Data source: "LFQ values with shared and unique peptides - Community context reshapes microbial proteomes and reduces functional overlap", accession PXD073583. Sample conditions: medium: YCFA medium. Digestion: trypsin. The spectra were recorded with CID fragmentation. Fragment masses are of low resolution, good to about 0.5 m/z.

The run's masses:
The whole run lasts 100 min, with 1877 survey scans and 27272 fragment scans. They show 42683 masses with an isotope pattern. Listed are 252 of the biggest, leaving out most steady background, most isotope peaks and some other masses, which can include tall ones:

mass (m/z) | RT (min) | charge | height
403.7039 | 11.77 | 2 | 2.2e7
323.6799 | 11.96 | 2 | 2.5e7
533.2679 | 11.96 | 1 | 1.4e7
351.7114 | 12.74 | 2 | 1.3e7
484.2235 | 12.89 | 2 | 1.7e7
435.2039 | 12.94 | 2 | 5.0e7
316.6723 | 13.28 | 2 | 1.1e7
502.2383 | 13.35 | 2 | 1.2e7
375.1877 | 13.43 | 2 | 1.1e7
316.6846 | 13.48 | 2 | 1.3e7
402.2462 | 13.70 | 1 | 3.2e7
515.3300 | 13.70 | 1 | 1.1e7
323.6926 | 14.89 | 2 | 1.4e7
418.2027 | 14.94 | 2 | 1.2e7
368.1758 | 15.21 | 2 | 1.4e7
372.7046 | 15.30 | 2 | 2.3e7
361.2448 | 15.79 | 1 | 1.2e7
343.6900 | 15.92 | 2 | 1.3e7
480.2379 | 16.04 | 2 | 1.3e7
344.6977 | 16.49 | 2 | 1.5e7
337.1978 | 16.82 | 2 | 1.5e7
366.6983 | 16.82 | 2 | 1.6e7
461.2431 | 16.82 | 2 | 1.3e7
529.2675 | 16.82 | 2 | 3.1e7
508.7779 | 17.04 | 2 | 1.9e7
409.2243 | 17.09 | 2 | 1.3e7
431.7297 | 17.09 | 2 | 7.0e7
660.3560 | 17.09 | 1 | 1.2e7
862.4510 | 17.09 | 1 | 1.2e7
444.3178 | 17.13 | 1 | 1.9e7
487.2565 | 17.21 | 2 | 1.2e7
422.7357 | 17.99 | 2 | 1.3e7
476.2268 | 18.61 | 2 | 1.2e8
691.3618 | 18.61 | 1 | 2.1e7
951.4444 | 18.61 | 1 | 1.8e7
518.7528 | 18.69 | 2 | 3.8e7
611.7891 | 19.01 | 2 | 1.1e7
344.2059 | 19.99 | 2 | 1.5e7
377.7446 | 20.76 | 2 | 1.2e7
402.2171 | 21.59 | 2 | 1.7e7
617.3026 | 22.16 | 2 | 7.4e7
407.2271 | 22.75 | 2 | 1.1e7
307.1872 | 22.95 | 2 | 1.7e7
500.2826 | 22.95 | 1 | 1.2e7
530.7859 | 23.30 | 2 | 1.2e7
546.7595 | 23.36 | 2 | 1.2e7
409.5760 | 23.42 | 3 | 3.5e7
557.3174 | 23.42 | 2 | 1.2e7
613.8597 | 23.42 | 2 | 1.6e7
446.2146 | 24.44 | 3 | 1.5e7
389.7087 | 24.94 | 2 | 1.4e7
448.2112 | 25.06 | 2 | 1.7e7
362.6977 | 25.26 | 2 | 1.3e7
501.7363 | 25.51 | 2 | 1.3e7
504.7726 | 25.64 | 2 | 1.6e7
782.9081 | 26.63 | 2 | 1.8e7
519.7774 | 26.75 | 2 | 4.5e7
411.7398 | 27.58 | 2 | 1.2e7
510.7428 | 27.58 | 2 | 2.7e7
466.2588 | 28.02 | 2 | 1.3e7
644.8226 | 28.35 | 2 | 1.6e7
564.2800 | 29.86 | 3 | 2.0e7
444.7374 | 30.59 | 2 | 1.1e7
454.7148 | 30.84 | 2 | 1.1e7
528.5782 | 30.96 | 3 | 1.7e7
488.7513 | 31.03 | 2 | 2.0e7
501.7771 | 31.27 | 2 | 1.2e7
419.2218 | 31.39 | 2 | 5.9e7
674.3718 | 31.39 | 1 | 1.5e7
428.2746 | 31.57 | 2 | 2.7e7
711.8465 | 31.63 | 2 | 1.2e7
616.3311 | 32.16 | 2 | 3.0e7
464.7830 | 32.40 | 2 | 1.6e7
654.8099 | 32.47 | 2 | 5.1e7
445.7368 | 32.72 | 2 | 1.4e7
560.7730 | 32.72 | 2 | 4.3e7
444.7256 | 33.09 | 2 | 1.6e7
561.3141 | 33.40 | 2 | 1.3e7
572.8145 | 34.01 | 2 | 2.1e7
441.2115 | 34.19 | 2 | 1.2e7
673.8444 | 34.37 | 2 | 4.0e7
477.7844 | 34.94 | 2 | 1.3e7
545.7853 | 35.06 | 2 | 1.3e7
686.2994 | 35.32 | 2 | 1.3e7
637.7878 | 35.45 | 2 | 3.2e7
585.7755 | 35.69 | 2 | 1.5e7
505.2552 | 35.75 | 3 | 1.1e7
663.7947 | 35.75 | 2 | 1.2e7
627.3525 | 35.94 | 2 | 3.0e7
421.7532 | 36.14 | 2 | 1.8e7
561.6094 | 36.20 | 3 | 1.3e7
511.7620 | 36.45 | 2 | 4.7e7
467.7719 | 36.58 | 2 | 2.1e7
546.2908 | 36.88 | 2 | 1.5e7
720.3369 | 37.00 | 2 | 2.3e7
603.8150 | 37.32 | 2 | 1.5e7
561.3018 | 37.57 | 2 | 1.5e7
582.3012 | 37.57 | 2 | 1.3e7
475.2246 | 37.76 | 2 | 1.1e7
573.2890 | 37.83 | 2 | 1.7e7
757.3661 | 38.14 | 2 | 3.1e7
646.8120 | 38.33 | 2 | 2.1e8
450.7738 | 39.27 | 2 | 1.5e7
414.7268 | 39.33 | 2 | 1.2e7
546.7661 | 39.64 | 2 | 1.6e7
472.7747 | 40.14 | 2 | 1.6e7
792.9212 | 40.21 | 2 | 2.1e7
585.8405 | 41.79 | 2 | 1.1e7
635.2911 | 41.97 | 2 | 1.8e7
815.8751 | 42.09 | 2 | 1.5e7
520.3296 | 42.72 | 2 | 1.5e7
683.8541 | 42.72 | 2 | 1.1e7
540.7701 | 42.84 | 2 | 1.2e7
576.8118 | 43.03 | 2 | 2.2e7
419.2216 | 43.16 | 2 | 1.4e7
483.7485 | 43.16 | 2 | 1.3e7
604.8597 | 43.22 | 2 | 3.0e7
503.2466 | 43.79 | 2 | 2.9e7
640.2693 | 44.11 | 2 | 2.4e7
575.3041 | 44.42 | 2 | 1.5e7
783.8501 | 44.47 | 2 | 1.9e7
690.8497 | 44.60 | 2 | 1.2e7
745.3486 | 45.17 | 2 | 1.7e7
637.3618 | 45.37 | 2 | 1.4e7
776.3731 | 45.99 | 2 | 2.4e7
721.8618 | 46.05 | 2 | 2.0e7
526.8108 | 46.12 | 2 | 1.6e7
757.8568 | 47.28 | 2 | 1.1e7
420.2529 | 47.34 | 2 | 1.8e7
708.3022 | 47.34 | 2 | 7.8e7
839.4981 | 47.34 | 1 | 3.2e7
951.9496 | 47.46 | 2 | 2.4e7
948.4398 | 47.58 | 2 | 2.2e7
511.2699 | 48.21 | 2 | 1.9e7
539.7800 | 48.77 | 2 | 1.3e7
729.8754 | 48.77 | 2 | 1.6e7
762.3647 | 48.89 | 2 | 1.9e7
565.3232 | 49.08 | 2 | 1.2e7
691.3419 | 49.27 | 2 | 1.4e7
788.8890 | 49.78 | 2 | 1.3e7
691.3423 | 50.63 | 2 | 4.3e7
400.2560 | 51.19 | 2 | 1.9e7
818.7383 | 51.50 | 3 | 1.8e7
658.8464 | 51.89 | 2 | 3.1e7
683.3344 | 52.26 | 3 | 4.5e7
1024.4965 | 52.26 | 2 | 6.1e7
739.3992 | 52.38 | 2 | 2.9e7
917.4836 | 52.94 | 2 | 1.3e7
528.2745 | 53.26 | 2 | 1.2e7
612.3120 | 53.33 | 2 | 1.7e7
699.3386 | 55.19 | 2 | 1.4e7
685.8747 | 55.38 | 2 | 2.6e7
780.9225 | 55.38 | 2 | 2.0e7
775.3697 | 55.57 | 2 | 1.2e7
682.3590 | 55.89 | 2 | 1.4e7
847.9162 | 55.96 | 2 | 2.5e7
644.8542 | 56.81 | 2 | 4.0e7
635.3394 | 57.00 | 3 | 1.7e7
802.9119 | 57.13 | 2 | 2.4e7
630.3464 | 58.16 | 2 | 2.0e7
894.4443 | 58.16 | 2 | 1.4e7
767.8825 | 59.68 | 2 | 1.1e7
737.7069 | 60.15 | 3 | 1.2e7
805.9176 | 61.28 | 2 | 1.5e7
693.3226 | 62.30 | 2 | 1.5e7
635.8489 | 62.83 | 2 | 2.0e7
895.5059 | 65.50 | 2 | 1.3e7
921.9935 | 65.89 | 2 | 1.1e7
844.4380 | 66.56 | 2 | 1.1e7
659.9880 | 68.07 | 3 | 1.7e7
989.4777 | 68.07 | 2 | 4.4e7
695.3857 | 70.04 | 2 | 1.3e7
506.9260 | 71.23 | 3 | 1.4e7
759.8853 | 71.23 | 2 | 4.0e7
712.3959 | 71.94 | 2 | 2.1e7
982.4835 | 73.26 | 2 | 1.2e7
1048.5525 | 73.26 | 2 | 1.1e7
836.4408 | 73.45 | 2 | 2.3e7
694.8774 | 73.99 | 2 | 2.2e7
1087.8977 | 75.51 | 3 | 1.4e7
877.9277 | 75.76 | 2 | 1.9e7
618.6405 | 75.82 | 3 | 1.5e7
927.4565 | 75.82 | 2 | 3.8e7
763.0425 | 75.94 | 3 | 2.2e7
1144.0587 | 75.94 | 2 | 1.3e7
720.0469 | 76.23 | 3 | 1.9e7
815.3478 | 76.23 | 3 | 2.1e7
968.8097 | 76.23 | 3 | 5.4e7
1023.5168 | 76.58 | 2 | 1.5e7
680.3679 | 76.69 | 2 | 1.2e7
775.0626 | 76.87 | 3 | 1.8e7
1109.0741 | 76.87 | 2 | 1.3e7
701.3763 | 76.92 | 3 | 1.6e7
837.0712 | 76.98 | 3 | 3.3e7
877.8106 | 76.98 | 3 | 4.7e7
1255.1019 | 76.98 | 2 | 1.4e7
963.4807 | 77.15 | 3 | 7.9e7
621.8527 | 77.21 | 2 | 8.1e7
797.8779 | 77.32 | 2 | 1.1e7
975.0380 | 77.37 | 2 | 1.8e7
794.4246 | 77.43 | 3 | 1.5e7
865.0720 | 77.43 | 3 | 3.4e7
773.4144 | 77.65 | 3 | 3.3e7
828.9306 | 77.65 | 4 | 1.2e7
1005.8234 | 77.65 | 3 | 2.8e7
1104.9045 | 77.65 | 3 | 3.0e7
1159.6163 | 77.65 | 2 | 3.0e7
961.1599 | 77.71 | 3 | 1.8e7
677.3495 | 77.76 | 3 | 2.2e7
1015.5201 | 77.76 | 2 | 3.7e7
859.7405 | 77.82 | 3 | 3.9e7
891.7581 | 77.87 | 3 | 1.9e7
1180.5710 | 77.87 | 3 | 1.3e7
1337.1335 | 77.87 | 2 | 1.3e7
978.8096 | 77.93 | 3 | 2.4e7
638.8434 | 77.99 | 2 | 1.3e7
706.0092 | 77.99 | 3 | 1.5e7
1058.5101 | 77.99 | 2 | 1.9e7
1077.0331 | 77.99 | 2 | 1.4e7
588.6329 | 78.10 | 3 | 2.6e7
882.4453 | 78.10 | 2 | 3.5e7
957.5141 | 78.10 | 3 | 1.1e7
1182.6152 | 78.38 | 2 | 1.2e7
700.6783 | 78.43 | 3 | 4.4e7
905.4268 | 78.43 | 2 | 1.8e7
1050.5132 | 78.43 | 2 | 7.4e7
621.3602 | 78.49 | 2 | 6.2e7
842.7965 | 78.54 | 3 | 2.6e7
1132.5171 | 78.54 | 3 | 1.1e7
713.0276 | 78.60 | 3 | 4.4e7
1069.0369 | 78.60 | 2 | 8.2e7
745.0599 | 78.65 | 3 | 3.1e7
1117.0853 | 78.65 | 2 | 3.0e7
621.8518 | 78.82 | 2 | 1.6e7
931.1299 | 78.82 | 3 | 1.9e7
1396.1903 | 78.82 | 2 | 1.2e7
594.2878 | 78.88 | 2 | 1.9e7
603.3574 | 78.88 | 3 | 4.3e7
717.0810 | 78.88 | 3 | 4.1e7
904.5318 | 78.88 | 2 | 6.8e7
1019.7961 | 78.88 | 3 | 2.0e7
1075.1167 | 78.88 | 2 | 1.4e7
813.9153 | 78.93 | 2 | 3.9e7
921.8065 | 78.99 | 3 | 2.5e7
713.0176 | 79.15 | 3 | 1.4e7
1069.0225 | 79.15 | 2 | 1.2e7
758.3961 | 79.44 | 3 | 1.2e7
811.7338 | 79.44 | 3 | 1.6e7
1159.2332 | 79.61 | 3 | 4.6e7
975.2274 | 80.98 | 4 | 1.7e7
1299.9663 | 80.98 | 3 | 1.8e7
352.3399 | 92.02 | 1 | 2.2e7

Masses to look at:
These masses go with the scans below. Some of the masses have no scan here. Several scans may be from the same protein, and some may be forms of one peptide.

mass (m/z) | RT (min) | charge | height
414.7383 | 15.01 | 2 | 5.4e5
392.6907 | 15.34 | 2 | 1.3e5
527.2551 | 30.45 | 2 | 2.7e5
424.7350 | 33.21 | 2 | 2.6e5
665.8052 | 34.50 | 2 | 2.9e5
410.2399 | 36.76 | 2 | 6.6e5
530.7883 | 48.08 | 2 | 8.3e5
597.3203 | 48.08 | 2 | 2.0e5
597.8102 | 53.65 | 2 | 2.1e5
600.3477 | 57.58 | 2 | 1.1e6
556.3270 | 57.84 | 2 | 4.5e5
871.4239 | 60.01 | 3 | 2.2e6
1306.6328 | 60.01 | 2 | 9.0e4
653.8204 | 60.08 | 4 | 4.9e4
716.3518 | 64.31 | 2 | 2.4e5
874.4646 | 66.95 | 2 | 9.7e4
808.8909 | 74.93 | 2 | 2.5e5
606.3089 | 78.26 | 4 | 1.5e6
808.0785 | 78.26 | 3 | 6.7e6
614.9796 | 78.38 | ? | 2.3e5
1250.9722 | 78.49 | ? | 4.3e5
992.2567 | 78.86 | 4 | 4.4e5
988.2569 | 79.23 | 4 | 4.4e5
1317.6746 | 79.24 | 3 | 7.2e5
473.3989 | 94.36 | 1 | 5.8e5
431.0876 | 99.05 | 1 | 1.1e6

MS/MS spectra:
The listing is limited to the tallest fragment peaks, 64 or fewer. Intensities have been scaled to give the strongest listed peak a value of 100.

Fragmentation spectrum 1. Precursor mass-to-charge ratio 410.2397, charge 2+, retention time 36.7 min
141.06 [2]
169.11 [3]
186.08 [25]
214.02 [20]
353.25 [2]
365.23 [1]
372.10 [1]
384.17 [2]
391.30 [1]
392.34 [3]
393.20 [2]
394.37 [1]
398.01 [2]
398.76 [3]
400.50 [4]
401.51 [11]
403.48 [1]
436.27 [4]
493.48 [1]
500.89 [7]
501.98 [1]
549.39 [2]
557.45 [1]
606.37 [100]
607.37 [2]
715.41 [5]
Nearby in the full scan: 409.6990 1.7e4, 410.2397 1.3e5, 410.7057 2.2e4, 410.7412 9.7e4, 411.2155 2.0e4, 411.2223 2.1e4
Peptide: NVGLAFAK
Chance of being right: 0.99
Fragment annotation: 186.08 a2; 214.02 b2; 365.23 y3; 384.17 b4; 401.51 parent-H2O^2; 436.27 y4; 549.39 y5; 606.37 y6; 607.37 y6 M+1

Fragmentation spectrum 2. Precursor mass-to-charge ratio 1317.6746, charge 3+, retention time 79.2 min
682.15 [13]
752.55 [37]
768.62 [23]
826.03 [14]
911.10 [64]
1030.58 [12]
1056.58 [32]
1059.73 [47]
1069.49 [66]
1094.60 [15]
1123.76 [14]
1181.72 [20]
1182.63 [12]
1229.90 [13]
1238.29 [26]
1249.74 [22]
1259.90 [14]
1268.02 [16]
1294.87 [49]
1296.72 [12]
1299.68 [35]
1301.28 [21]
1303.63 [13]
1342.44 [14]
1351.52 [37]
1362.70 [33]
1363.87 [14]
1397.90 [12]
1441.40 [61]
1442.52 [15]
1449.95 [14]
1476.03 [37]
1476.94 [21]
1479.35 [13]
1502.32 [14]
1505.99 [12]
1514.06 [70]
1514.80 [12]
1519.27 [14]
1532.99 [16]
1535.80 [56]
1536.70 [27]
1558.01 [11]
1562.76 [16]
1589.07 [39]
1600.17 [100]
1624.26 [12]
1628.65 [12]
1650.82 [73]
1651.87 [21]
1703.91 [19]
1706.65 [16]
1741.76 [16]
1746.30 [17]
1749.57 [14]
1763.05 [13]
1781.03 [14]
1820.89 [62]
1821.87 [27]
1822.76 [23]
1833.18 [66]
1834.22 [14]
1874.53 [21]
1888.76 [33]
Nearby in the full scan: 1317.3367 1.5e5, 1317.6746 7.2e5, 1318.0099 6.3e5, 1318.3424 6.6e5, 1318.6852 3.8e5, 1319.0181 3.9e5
Peptide: VGLAQALVGDPEVIILDEPTVGLDPQQINQMQDFMR via the M+1 peak
Chance of being right: 0.90
Fragment annotation: 682.15 b14^2; 752.55 b8; 768.62 y12^2; 826.03 y13^2; 911.10 y15^2; 1056.58 b21-H2O^2; 1059.73 y18^2; 1069.49 y8; 1181.72 y20^2; 1182.63 y9; 1238.29 y21^2; 1249.74 b13; 1294.87 y22^2; 1342.44 y23-H2O^2; 1351.52 y23^2; 1362.70 b14; 1363.87 b14 M+1; 1441.40 b28^2; 1476.03 b15; 1476.94 b15 M+1; 1514.06 y26^2; 1535.80 y12; 1536.70 y12 M+1; 1589.07 b16; 1600.17 y28^2; 1650.82 y13; 1651.87 y13 M+1; 1703.91 b17; 1741.76 y31^2; 1749.57 b33^2; 1820.89 y15; 1821.87 y15 M+1; 1833.18 b18; 1834.22 b18 M+1; 1888.76 b35^2

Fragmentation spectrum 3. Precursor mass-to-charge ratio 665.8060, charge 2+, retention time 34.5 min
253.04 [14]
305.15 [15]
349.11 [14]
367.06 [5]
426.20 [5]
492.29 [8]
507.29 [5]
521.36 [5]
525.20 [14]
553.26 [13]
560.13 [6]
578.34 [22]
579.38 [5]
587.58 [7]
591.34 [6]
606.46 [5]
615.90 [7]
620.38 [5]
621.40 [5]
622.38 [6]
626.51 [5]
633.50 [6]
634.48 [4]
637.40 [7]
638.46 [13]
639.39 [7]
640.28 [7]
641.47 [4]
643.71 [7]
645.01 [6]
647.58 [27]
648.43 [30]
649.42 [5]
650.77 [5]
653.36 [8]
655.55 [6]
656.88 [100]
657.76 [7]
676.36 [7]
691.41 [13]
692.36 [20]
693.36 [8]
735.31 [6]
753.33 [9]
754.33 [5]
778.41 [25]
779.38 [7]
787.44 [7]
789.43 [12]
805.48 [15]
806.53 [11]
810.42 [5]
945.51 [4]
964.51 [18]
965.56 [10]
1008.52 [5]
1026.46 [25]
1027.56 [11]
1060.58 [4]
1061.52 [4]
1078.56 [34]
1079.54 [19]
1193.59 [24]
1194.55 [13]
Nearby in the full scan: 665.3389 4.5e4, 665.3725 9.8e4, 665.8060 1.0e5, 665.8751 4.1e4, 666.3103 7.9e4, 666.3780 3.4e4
Peptide: HDNWSLGTDTGK
Chance of being right: 0.99
Fragment annotation: 253.04 b2; 305.15 y3; 349.11 b3-H2O; 367.06 b3; 521.36 y5; 525.20 a4; 553.26 b4; 578.34 y6; 579.38 y6 M+1; 622.38 b5-H2O; 640.28 b5; 656.88 parent-H2O^2; 691.41 y7; 735.31 b6-H2O; 753.33 b6; 754.33 b6 M+1; 778.41 y8; 779.38 y8 M+1; 810.42 b7; 964.51 y9; 965.56 y9 M+1; 1008.52 b9-H2O; 1026.46 b9; 1027.56 b9 M+1; 1060.58 y10-H2O; 1078.56 y10; 1079.54 y10 M+1; 1193.59 y11; 1194.55 y11 M+1

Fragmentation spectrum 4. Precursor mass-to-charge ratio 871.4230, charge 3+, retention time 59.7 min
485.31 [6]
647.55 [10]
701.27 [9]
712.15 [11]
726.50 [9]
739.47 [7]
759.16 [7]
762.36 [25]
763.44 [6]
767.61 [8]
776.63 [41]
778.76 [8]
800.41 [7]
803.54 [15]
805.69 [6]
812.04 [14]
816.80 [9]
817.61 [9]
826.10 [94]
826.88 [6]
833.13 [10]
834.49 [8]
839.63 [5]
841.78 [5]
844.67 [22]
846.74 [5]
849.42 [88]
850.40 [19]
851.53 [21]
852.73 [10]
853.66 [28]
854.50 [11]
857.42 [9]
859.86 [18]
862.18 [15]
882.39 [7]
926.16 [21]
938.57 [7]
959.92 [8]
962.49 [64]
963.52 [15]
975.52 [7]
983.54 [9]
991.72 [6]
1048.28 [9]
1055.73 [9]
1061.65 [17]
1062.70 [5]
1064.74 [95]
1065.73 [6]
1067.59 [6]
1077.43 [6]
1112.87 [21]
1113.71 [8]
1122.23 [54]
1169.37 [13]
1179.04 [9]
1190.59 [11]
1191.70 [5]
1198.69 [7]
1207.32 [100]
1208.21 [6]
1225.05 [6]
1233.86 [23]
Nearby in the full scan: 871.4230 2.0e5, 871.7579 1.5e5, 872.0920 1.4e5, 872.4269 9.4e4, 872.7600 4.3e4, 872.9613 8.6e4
Peptide: AQGLDPLRPESEEEVLSDEELEK
Chance of being right: 0.99
Fragment annotation: 485.31 b5; 647.55 b12^2; 712.15 b13^2; 762.36 y6; 763.44 y6 M+1; 776.63 b14^2; 826.10 b15^2; 833.13 y14^2; 834.49 b8-NH3; 849.42 y7; 850.40 y7 M+1; 851.53 b8; 882.39 b16^2; 926.16 b17^2; 962.49 y8; 963.52 y8 M+1; 983.54 b18^2; 1048.28 b19^2; 1055.73 y18-H2O^2; 1061.65 y9; 1062.70 y9 M+1; 1064.74 y18^2; 1122.23 y19^2; 1169.37 b21^2; 1179.04 y20^2; 1190.59 y10; 1191.70 y10 M+1; 1207.32 y21^2; 1233.86 b22^2

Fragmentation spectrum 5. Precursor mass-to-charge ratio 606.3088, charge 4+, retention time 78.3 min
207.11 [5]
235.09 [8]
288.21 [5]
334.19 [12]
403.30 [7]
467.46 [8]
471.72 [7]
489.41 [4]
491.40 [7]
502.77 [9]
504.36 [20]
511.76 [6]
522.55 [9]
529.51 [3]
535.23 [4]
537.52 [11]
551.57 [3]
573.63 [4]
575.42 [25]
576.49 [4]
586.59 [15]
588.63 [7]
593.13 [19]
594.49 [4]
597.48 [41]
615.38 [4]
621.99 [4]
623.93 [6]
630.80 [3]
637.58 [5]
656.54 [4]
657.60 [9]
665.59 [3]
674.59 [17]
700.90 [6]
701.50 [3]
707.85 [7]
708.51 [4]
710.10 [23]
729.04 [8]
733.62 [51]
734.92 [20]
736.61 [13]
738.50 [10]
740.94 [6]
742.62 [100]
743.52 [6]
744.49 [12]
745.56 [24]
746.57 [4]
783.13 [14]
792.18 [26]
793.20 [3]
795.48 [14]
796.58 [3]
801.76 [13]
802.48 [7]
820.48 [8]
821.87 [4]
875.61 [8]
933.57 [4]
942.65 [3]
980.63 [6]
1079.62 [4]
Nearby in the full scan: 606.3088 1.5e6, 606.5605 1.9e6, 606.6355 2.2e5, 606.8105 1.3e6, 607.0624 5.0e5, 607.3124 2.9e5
Peptide: TTLEDIFLAATTQTPGYIDHSK
Chance of being right: 0.90
Fragment annotation: 288.21 a3; 467.46 b8^2; 502.77 b9^2; 623.93 y11^2; 674.59 y12^2; 710.10 y13^2; 736.61 y14-H2O^2; 745.56 y14^2; 820.48 b7; 875.61 y16^2; 933.57 b8

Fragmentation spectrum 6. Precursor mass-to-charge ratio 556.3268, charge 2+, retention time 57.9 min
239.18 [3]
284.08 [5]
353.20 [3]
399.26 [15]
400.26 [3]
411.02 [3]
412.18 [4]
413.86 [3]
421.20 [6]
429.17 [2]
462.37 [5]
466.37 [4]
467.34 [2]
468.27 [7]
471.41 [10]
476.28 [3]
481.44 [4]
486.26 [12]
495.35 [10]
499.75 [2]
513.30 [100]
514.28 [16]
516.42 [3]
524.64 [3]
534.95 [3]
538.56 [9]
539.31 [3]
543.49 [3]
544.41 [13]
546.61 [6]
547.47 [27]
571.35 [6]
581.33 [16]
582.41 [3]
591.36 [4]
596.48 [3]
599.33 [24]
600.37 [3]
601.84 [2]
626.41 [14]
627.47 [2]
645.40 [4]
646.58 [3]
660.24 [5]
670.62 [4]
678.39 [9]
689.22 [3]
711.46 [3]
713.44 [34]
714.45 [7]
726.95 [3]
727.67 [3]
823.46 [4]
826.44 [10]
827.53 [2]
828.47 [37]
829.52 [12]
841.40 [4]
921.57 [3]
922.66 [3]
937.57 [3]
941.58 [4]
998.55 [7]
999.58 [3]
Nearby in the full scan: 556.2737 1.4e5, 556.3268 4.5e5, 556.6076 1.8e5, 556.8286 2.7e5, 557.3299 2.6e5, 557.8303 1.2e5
Peptide: IGIDSLPQIR
Chance of being right: 0.99
Fragment annotation: 399.26 b4; 400.26 b4 M+1; 468.27 b5-H2O; 471.41 y8^2; 486.26 b5; 495.35 y4-H2O; 499.75 y9^2; 513.30 y4; 514.28 y4 M+1; 547.47 parent-H2O^2; 571.35 a6; 581.33 b6-H2O; 582.41 b6-H2O M+1; 599.33 b6; 600.37 b6 M+1; 626.41 y5; 627.47 y5 M+1; 678.39 b7-H2O; 713.44 y6; 714.45 y6 M+1; 828.47 y7; 829.52 y7 M+1; 937.57 b9; 941.58 y8; 998.55 y9; 999.58 y9 M+1

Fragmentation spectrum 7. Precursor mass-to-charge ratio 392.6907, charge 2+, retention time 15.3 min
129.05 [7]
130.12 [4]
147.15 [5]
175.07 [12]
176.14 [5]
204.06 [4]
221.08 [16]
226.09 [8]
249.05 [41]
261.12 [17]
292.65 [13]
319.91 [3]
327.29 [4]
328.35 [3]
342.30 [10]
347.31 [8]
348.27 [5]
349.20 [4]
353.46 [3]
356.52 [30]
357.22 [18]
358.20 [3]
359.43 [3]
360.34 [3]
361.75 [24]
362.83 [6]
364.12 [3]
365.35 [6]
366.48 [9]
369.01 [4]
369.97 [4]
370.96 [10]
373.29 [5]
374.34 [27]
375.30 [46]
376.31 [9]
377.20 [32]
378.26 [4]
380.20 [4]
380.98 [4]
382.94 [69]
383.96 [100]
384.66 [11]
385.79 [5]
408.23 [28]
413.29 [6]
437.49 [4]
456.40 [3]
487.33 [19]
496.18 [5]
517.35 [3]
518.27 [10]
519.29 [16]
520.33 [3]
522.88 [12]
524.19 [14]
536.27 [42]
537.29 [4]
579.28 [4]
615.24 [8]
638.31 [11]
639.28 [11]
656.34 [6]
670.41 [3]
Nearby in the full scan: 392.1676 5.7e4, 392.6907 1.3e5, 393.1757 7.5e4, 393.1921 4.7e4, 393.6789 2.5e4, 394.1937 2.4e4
Peptide: no peptide assigned

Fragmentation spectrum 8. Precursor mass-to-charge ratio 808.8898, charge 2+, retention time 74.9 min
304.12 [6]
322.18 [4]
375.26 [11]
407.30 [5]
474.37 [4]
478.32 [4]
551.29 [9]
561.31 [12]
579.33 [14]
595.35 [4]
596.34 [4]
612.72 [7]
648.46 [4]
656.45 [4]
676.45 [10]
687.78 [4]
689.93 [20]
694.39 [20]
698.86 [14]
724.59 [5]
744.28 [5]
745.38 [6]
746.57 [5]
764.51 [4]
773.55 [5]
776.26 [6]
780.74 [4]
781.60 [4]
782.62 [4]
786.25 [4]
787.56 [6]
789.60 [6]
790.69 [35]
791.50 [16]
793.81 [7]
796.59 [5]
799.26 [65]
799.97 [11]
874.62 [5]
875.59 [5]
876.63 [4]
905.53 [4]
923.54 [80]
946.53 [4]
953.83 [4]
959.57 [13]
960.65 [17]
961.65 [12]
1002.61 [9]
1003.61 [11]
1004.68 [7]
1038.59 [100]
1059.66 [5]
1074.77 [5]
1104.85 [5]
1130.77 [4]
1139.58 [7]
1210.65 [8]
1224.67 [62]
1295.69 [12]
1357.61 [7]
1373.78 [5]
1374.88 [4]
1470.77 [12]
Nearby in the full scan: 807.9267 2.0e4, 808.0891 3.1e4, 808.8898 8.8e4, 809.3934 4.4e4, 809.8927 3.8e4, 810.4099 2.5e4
Peptide: GYTAWDPNSFAFIK
Chance of being right: 0.99
Fragment annotation: 304.12 b3-H2O; 322.18 b3; 375.26 b4-H2O; 407.30 y3; 478.32 y4; 551.29 a5; 561.31 b5-H2O; 579.33 b5; 648.46 y11^2; 676.45 b6-H2O; 689.93 y12-H2O^2; 694.39 b6; 698.86 y12^2; 773.55 b7-H2O; 799.97 parent-H2O^2; 923.54 y8; 1038.59 y9; 1139.58 b10; 1210.65 b11; 1224.67 y10; 1295.69 y11; 1357.61 b12; 1470.77 b13

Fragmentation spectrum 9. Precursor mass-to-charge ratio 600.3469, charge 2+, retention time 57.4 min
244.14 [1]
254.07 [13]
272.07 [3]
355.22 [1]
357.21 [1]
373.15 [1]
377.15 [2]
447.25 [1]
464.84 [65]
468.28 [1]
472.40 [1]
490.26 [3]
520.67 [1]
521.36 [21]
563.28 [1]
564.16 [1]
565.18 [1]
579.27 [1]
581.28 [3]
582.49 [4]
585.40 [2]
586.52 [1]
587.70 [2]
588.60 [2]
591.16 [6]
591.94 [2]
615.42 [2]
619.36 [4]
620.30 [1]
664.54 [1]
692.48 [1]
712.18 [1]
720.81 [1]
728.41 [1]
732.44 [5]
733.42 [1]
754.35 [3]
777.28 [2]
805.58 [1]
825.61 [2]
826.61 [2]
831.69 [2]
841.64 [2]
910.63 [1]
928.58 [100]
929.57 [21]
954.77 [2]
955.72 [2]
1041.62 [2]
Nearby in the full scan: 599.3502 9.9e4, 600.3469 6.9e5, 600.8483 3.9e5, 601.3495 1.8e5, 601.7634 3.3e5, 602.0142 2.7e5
Peptide: ASIPVLELTEK
Chance of being right: 0.99
Fragment annotation: 254.07 b3-H2O; 272.07 b3; 464.84 y8^2; 490.26 y4; 521.36 y9^2; 581.28 b6; 619.36 y5; 620.30 y5 M+1; 732.44 y6; 733.42 y6 M+1; 928.58 y8; 929.57 y8 M+1; 1041.62 y9

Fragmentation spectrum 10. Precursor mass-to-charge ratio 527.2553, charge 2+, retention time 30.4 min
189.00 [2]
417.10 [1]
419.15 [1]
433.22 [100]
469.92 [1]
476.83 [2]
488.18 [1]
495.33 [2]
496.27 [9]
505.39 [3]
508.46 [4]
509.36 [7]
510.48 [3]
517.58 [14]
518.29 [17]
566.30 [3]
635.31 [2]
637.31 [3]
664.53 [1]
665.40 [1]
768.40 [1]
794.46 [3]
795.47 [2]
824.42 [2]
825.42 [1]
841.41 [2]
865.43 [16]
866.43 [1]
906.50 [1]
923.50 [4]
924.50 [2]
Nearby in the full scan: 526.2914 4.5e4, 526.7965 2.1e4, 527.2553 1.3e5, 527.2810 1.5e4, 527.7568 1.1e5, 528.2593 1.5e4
Peptide: TSPMAFTGNK
Chance of being right: 0.99
Fragment annotation: 189.00 b2; 433.22 y8^2; 488.18 b5; 518.29 parent-H2O^2; 566.30 y5; 635.31 b6; 637.31 y6; 865.43 y8; 866.43 y8 M+1

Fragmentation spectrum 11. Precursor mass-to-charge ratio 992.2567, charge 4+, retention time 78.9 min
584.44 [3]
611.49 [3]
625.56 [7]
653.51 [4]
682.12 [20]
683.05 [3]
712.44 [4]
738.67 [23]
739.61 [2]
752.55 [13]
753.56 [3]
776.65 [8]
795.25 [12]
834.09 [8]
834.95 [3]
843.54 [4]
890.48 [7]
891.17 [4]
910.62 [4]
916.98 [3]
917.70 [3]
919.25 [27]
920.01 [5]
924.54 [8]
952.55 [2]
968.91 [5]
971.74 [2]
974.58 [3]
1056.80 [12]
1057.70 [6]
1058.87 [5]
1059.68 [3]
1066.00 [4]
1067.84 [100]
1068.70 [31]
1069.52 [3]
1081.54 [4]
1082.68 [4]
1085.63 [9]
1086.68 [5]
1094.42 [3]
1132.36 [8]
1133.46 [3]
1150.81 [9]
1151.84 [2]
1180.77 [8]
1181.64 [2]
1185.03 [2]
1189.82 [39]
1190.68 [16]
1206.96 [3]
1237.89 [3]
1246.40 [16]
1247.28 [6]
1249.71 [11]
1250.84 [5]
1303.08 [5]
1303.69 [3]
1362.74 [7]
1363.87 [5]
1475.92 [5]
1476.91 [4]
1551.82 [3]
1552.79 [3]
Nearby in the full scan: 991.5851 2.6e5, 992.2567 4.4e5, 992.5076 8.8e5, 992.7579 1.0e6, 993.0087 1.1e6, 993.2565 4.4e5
Peptide: VGLAQALVGDPEVIILDEPTVGLDPQQINQMQDFM(ox)R
Chance of being right: 0.90
Other possibilities: VGLAQALVGDPEVIILDEPTVGLDPQQINQM(ox)QDFMR - 0.10
The site of the modification is ambiguous.
Fragment annotation, assuming the first: 584.44 y4; 653.51 b7; 682.12 b14^2; 712.44 y5; 738.67 b15^2; 752.55 b8; 753.56 b8 M+1; 776.65 y12^2; 795.25 b16^2; 834.09 y13^2; 843.54 y6; 919.25 y15^2; 924.54 b10; 1056.80 b21-H2O^2; 1067.84 y18^2; 1085.63 y8; 1086.68 y8 M+1; 1132.36 y19^2; 1150.81 b23^2 or b12; 1189.82 y20^2; 1246.40 y21^2; 1249.71 b13; 1250.84 b13 M+1; 1362.74 b14; 1363.87 b14 M+1; 1475.92 b15; 1476.91 b15 M+1; 1551.82 y12; 1552.79 y12 M+1

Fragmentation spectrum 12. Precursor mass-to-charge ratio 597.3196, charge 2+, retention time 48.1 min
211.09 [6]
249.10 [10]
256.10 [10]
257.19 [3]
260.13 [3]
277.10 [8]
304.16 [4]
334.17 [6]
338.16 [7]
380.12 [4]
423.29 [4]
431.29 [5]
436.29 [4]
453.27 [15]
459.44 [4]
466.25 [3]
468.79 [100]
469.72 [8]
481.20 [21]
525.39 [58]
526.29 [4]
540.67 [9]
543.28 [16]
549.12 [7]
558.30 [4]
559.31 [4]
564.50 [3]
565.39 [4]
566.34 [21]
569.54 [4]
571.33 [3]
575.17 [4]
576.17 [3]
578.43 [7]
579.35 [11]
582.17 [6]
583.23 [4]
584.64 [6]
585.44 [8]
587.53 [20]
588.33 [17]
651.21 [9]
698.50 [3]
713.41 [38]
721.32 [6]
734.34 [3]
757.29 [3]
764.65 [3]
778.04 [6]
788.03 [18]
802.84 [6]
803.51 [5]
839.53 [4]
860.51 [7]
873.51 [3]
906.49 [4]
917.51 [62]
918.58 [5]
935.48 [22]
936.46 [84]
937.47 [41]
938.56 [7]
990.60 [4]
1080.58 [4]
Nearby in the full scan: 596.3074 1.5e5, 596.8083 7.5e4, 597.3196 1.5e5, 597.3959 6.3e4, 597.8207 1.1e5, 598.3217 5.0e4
Peptide: IYGFLGPNGAGK
Chance of being right: 0.99
Fragment annotation: 249.10 a2; 277.10 b2; 334.17 b3; 453.27 a4; 481.20 b4; 540.67 y11^2; 543.28 y6; 566.34 a5; 651.21 b6; 713.41 y8; 860.51 y9; 917.51 y10; 918.58 y10 M+1; 990.60 b10; 1080.58 y11

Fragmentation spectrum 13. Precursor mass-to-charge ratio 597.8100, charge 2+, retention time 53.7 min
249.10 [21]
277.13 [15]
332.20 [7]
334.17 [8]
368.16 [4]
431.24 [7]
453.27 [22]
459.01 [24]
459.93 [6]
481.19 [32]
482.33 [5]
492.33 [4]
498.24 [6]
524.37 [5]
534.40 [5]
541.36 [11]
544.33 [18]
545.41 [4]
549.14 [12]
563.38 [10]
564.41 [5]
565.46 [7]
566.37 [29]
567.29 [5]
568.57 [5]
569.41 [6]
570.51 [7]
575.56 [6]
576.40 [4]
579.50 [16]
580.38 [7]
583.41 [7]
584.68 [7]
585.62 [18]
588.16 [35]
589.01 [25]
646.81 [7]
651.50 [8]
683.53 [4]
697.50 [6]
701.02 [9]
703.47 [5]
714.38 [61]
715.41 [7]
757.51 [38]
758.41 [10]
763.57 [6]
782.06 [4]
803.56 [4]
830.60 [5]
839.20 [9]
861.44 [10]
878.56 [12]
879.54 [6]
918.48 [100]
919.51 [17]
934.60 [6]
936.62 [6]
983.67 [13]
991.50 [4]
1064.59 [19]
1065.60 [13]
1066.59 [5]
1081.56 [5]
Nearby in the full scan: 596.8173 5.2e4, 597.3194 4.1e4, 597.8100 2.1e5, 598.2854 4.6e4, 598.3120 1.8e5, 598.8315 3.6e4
Against scan 12, this peptide measures about 0.98 Da heavier. Shared peaks include that scan's b2, b3 and b4.
Peptide: IYGFLGPN(deam)GAGK
Chance of being right: 0.95
Fragment annotation: 249.10 a2; 277.13 b2; 332.20 y4; 334.17 b3; 431.24 y9^2; 453.27 a4; 481.19 b4; 482.33 b4 M+1; 541.36 y11^2; 544.33 y6; 545.41 y6 M+1; 566.37 a5; 714.38 y8; 715.41 y8 M+1; 861.44 y9; 918.48 y10; 919.51 y10 M+1; 991.50 b10; 1064.59 y11-NH3; 1065.60 y11-NH3 M+1; 1081.56 y11

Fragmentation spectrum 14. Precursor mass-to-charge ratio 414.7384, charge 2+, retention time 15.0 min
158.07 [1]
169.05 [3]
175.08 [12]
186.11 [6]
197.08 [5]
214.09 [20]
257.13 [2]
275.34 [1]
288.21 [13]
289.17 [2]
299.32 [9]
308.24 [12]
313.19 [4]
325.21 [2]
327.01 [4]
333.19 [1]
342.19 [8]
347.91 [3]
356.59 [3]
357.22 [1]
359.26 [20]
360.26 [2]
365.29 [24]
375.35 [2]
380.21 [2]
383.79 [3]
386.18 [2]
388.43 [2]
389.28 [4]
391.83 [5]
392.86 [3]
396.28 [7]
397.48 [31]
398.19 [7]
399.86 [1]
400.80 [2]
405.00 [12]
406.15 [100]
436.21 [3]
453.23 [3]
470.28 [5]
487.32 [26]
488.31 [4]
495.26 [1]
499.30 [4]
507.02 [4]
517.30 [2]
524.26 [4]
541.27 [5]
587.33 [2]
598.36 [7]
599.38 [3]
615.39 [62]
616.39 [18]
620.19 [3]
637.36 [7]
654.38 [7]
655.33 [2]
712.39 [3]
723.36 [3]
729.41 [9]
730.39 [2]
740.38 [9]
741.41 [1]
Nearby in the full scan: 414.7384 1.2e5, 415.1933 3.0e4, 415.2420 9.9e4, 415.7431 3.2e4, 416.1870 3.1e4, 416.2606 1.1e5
Peptide: VNQQALR
Chance of being right: 0.99
Fragment annotation: 175.08 y1; 186.11 a2; 197.08 b2-NH3; 214.09 b2; 288.21 y2; 308.24 y5^2; 325.21 b3-NH3; 342.19 b3; 359.26 y3; 360.26 y3 M+1; 365.29 y6^2; 406.15 parent-H2O^2; 453.23 b4-NH3; 487.32 y4; 488.31 y4 M+1; 524.26 b5-NH3; 541.27 b5; 598.36 y5-NH3; 599.38 y5-NH3 M+1; 615.39 y5; 616.39 y5 M+1; 637.36 b6-NH3; 654.38 b6; 655.33 b6 M+1; 712.39 y6-NH3; 729.41 y6; 730.39 y6 M+1

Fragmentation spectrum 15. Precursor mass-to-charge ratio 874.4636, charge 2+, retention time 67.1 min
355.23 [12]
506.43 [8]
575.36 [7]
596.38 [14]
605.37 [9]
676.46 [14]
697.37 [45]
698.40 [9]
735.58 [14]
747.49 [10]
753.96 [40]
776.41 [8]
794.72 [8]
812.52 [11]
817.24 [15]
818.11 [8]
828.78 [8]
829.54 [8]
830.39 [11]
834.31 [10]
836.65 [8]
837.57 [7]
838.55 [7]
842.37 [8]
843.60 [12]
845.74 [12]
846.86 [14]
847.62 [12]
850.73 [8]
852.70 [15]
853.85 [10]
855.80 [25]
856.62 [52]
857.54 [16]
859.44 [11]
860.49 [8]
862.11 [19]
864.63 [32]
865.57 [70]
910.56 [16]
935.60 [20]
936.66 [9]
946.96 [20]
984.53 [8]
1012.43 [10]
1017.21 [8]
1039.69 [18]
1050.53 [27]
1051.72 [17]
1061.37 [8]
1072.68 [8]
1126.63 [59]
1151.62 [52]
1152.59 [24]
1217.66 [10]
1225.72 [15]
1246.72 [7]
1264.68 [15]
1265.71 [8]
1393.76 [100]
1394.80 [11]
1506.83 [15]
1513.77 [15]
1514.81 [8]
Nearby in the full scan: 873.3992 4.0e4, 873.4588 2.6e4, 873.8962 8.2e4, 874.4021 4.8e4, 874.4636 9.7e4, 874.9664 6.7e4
Peptide: QILPAVSEYATTLADR
Chance of being right: 0.99
Fragment annotation: 355.23 b3; 506.43 b5-NH3; 575.36 y5; 605.37 b6-NH3; 676.46 y6; 697.37 y13^2; 747.49 y7; 753.96 y14^2; 838.55 b8; 865.57 parent-H2O^2; 910.56 y8; 984.53 b9-NH3; 1039.69 y9; 1072.68 b10; 1126.63 y10; 1225.72 y11; 1246.72 a12; 1393.76 y13; 1394.80 y13 M+1; 1506.83 y14

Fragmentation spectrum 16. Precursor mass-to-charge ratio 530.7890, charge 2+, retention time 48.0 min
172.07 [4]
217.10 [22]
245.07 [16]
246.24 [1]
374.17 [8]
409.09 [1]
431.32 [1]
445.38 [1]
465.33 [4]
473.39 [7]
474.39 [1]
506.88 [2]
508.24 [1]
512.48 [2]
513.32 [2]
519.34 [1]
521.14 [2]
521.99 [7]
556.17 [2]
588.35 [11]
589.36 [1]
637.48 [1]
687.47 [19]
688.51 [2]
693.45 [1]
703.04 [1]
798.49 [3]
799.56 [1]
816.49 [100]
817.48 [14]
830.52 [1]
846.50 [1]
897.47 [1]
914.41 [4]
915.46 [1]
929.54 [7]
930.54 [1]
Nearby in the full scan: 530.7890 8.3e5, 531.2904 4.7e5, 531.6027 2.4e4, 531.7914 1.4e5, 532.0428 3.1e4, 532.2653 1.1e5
Peptide: MIEVDNIVK
Chance of being right: 0.99
Fragment annotation: 217.10 a2; 245.07 b2; 374.17 b3; 465.33 y8^2; 521.99 parent-H2O^2; 588.35 y5; 589.36 y5 M+1; 687.47 y6; 688.51 y6 M+1; 816.49 y7; 817.48 y7 M+1; 914.41 b8; 915.46 b8 M+1; 929.54 y8; 930.54 y8 M+1

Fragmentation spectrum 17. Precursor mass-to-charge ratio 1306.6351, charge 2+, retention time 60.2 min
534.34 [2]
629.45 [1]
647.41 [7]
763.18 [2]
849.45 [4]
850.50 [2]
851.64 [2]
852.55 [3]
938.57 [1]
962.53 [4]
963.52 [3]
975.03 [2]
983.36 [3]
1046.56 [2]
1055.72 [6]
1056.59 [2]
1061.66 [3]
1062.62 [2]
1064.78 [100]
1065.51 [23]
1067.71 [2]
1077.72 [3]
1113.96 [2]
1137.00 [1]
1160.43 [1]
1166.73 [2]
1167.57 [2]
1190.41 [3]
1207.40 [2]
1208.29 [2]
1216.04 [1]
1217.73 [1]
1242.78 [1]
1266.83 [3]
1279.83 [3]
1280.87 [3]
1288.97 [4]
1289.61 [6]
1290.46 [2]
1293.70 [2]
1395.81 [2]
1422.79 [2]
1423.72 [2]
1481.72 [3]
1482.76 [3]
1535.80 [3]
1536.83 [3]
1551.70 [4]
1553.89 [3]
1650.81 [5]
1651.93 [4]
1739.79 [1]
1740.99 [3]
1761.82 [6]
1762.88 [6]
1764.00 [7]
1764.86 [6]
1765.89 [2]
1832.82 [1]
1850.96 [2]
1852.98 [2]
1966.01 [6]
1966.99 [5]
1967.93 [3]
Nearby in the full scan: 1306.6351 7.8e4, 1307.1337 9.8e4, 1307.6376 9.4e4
The same neutral mass as scan 4, at another charge and at about the same time. The peaks in common include scan 4's b8, y7, y8, y9 and y18^2.
Peptide: AQGLDPLRPESEEEVLSDEELEK
Chance of being right: 0.99
Fragment annotation: 647.41 y5; 849.45 y7; 850.50 y7 M+1; 851.64 b8; 962.53 y8; 963.52 y8 M+1; 1055.72 y18-H2O^2; 1061.66 y9; 1062.62 y9 M+1; 1064.78 y18^2; 1077.72 b10; 1293.70 b12; 1422.79 b13; 1535.80 y13; 1536.83 y13 M+1; 1551.70 b14; 1650.81 b15; 1651.93 b15 M+1; 1761.82 y15; 1762.88 y15 M+1; 1764.00 b16; 1764.86 b16 M+1; 1850.96 b17; 1966.01 b18; 1966.99 b18 M+1

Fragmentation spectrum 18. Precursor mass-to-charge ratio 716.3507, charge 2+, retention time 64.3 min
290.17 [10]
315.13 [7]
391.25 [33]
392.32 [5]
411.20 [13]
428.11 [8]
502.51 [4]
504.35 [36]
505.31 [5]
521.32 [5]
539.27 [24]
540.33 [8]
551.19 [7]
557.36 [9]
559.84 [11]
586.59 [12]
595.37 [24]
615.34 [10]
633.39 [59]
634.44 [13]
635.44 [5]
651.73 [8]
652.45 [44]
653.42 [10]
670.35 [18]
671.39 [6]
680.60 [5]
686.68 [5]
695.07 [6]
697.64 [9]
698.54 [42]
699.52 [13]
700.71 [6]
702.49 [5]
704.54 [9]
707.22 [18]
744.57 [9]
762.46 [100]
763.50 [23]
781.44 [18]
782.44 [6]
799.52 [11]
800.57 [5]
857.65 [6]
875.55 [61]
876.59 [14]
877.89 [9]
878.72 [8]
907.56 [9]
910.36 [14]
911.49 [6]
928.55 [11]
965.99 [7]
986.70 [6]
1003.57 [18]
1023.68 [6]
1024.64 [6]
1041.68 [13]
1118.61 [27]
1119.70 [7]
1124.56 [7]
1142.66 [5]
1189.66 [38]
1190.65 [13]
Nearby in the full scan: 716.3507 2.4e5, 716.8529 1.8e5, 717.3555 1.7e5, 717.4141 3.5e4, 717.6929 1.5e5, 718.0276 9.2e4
Peptide: EIADQLEELTDR
Chance of being right: 0.99
Fragment annotation: 290.17 y2; 391.25 y3; 392.32 y3 M+1; 411.20 b4-H2O; 502.51 y8^2; 504.35 y4; 505.31 y4 M+1; 539.27 b5-H2O; 557.36 b5; 559.84 y9^2; 595.37 y10^2; 615.34 y5-H2O; 633.39 y5; 634.44 y5 M+1; 670.35 b6; 671.39 b6 M+1; 707.22 parent-H2O^2; 762.46 y6; 763.50 y6 M+1; 781.44 b7-H2O; 799.52 b7; 800.57 b7 M+1; 857.65 y7-H2O; 875.55 y7; 876.59 y7 M+1; 928.55 b8; 1003.57 y8; 1023.68 b9-H2O; 1041.68 b9; 1118.61 y9; 1119.70 y9 M+1; 1124.56 b10-H2O; 1142.66 b10; 1189.66 y10; 1190.65 y10 M+1

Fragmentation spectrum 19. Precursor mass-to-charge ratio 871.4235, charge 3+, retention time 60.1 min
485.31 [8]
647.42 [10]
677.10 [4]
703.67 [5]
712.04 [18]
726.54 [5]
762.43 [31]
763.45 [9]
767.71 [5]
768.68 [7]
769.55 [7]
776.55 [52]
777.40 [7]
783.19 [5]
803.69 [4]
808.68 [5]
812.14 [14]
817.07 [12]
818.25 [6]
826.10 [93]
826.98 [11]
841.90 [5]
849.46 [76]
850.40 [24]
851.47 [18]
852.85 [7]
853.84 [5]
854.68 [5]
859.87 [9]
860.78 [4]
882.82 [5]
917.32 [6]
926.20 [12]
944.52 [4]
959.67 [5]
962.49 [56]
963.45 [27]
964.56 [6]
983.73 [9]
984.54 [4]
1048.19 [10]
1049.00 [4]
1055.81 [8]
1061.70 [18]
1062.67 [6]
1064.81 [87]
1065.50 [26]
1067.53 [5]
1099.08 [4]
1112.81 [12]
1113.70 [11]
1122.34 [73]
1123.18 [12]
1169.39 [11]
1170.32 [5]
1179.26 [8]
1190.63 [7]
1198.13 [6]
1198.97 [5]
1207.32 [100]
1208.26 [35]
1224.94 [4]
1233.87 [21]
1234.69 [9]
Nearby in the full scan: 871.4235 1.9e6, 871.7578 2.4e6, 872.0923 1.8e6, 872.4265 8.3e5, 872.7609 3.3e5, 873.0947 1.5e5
The same precursor as scan 4 and at about the same time. Shared peaks include that scan's y6, y7, y8, y9, y10, y18^2, y19^2 and y21^2.
Peptide: AQGLDPLRPESEEEVLSDEELEK
Chance of being right: 0.99
Fragment annotation: 485.31 b5; 647.42 y5; 712.04 b13^2; 762.43 y6; 763.45 y6 M+1; 776.55 b14^2; 817.07 b15-H2O^2; 826.10 b15^2; 849.46 y7; 850.40 y7 M+1; 926.20 b17^2; 944.52 y8-H2O; 959.67 y16^2; 962.49 y8; 963.45 y8 M+1; 983.73 b18^2; 1048.19 b19^2; 1061.70 y9; 1062.67 y9 M+1; 1064.81 y18^2; 1112.81 b20^2; 1122.34 y19^2; 1169.39 b21^2; 1190.63 y10; 1207.32 y21^2; 1233.87 b22^2

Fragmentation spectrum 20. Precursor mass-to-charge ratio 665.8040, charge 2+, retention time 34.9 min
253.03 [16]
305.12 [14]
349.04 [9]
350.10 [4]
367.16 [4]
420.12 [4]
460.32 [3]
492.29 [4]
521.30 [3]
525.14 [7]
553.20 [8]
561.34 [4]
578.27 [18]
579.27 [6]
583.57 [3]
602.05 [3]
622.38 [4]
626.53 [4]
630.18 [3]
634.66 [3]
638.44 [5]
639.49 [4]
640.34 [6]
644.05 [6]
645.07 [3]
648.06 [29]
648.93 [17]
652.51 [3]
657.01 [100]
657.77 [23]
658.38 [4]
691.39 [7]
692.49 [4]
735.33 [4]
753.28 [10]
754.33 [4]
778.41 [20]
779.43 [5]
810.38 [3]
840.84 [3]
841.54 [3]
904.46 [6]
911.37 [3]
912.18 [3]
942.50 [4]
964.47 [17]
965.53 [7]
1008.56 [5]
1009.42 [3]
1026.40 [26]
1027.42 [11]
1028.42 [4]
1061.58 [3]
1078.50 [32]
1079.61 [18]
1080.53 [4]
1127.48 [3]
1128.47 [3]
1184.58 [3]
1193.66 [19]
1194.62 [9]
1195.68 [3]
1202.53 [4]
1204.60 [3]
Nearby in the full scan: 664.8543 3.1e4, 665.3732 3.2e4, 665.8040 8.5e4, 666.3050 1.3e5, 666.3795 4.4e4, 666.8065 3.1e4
Same precursor as scan 3 and at about the same time. The peaks in common include that scan's y3, y5, y6, y7, y8, y9, y10 and y11.
Peptide: HDNWSLGTDTGK
Chance of being right: 0.99
Fragment annotation: 253.03 b2; 305.12 y3; 349.04 b3-H2O; 367.16 b3; 420.12 y4; 521.30 y5; 525.14 a4; 553.20 b4; 561.34 y6-NH3; 578.27 y6; 579.27 y6 M+1; 640.34 b5; 657.01 parent-H2O^2; 691.39 y7; 692.49 y7 M+1; 735.33 b6-H2O; 753.28 b6; 754.33 b6 M+1; 778.41 y8; 779.43 y8 M+1; 810.38 b7; 911.37 b8; 964.47 y9; 965.53 y9 M+1; 1026.40 b9; 1027.42 b9 M+1; 1078.50 y10; 1079.61 y10 M+1; 1127.48 b10; 1184.58 b11; 1193.66 y11; 1194.62 y11 M+1

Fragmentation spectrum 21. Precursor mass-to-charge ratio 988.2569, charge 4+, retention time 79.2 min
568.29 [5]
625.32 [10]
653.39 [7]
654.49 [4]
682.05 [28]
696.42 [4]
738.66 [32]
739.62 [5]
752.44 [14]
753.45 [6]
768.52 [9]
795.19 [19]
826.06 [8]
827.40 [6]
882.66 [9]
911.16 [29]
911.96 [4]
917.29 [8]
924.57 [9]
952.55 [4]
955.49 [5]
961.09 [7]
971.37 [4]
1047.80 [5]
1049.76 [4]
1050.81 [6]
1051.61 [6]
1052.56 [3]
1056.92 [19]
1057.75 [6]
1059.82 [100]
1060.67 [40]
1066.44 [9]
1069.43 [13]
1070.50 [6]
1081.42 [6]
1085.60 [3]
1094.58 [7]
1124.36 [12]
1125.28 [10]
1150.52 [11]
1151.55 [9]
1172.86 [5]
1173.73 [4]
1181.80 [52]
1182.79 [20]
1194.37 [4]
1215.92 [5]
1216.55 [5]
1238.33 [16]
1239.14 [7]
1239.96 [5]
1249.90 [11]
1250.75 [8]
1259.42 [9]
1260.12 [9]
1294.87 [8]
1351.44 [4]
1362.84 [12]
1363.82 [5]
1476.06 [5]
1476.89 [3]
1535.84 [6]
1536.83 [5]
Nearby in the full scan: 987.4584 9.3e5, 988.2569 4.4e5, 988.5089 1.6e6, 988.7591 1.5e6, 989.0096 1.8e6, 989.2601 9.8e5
Compared with scan 11, the neutral mass is about 16.00 Da lighter. Shared peaks include scan 11's b8, b10, b13, b14, b14^2, b15, b15^2 and b16^2. Shifted by that mass: scan 11's y4 to 568.29, y5 to 696.42, y6 to 827.40, y8 to 1069.43, y12 to 1535.84.
Peptide: VGLAQALVGDPEVIILDEPTVGLDPQQINQMQDFMR
Chance of being right: 0.99
Fragment annotation: 568.29 y4; 625.32 b13^2 or a7; 653.39 b7; 654.49 b7 M+1; 682.05 b14^2; 696.42 y5; 738.66 b15^2; 752.44 b8; 753.45 b8 M+1; 768.52 y12^2; 795.19 b16^2; 826.06 y13^2; 827.40 y6; 882.66 y14^2; 911.16 y15^2; 917.29 b18^2; 924.57 b10; 955.49 y7; 1056.92 b21-H2O^2; 1059.82 y18^2; 1069.43 y8; 1070.50 y8 M+1; 1124.36 y19^2; 1150.52 b12 or b23^2; 1181.80 y20^2; 1238.33 y21^2; 1249.90 b13; 1250.75 b13 M+1; 1294.87 y22^2; 1351.44 y23^2; 1362.84 b14; 1363.82 b14 M+1; 1476.06 b15; 1476.89 b15 M+1; 1535.84 y12; 1536.83 y12 M+1

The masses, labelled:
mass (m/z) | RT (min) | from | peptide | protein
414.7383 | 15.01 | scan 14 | VNQQALR | Glutamine synthetase (A0A1M6GJZ8)
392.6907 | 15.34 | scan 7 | unknown | -
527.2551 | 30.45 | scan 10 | TSPMAFTGNK | Glutamine synthetase (A0A1M6GJZ8)
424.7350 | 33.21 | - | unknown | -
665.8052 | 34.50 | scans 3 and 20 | HDNWSLGTDTGK | Glutamine synthetase (A0A1M6GJZ8)
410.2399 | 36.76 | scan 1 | NVGLAFAK | ABC-2 type transport system ATP-binding protein (A0A1M5WLF3)
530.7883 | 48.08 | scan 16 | MIEVDNIVK | ABC-2 type transport system ATP-binding protein (A0A1M5WLF3)
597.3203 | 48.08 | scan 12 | IYGFLGPNGAGK | ABC-2 type transport system ATP-binding protein (A0A1M5WLF3)
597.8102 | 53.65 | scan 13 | IYGFLGPN(deam)GAGK | ABC-2 type transport system ATP-binding protein (A0A1M5WLF3)
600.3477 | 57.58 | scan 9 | ASIPVLELTEK | ABC-2 type transport system ATP-binding protein (A0A1M5WLF3)
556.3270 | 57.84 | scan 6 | IGIDSLPQIR | Glutamine synthetase (A0A1M6GJZ8)
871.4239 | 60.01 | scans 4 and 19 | AQGLDPLRPESEEEVLSDEELEK | ABC-2 type transport system ATP-binding protein (A0A1M5WLF3)
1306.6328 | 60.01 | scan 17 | AQGLDPLRPESEEEVLSDEELEK | ABC-2 type transport system ATP-binding protein (A0A1M5WLF3)
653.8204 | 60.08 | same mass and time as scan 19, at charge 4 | AQGLDPLRPESEEEVLSDEELEK | ABC-2 type transport system ATP-binding protein (A0A1M5WLF3)
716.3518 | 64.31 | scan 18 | EIADQLEELTDR | Glutamine synthetase (A0A1M6GJZ8)
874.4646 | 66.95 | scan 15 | QILPAVSEYATTLADR | Glutamine synthetase (A0A1M6GJZ8)
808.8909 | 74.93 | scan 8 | GYTAWDPNSFAFIK | Glutamine synthetase (A0A1M6GJZ8)
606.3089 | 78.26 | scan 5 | TTLEDIFLAATTQTPGYIDHSK | ABC-2 type transport system ATP-binding protein (A0A1M5WLF3)
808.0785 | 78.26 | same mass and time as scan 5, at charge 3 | TTLEDIFLAATTQTPGYIDHSK | ABC-2 type transport system ATP-binding protein (A0A1M5WLF3)
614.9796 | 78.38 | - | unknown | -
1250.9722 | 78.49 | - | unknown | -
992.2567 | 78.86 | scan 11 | VGLAQALVGDPEVIILDEPTVGLDPQQINQMQDFM(ox)R (site uncertain) | ABC-2 type transport system ATP-binding protein (A0A1M5WLF3)
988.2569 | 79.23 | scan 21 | VGLAQALVGDPEVIILDEPTVGLDPQQINQMQDFMR | ABC-2 type transport system ATP-binding protein (A0A1M5WLF3)
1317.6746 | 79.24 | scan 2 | VGLAQALVGDPEVIILDEPTVGLDPQQINQMQDFMR via the M+1 peak | ABC-2 type transport system ATP-binding protein (A0A1M5WLF3)
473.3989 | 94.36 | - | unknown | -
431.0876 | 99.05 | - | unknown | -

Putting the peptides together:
- Scans 1, 2, 4, 5, 9, 11, 12, 13, 16, 17, 19 and 21: 7 peptides of ABC-2 type transport system ATP-binding protein (SAMN02745229_01063, A0A1M5WLF3, Butyrivibrio fibrisolvens). These scans cover residues 1-9, 29-40, 141-176, 279-297, 299-320 and 351-373 of its 397 residues.
- Scans 3, 6, 8, 10, 14, 15, 18 and 20: 7 peptides of Glutamine synthetase (SAMN02745229_04102, A0A1M6GJZ8, Butyrivibrio fibrisolvens). These scans cover residues 126-139, 170-176, 323-334, 421-430, 439-448, 588-603 and 669-680 of its 695 residues.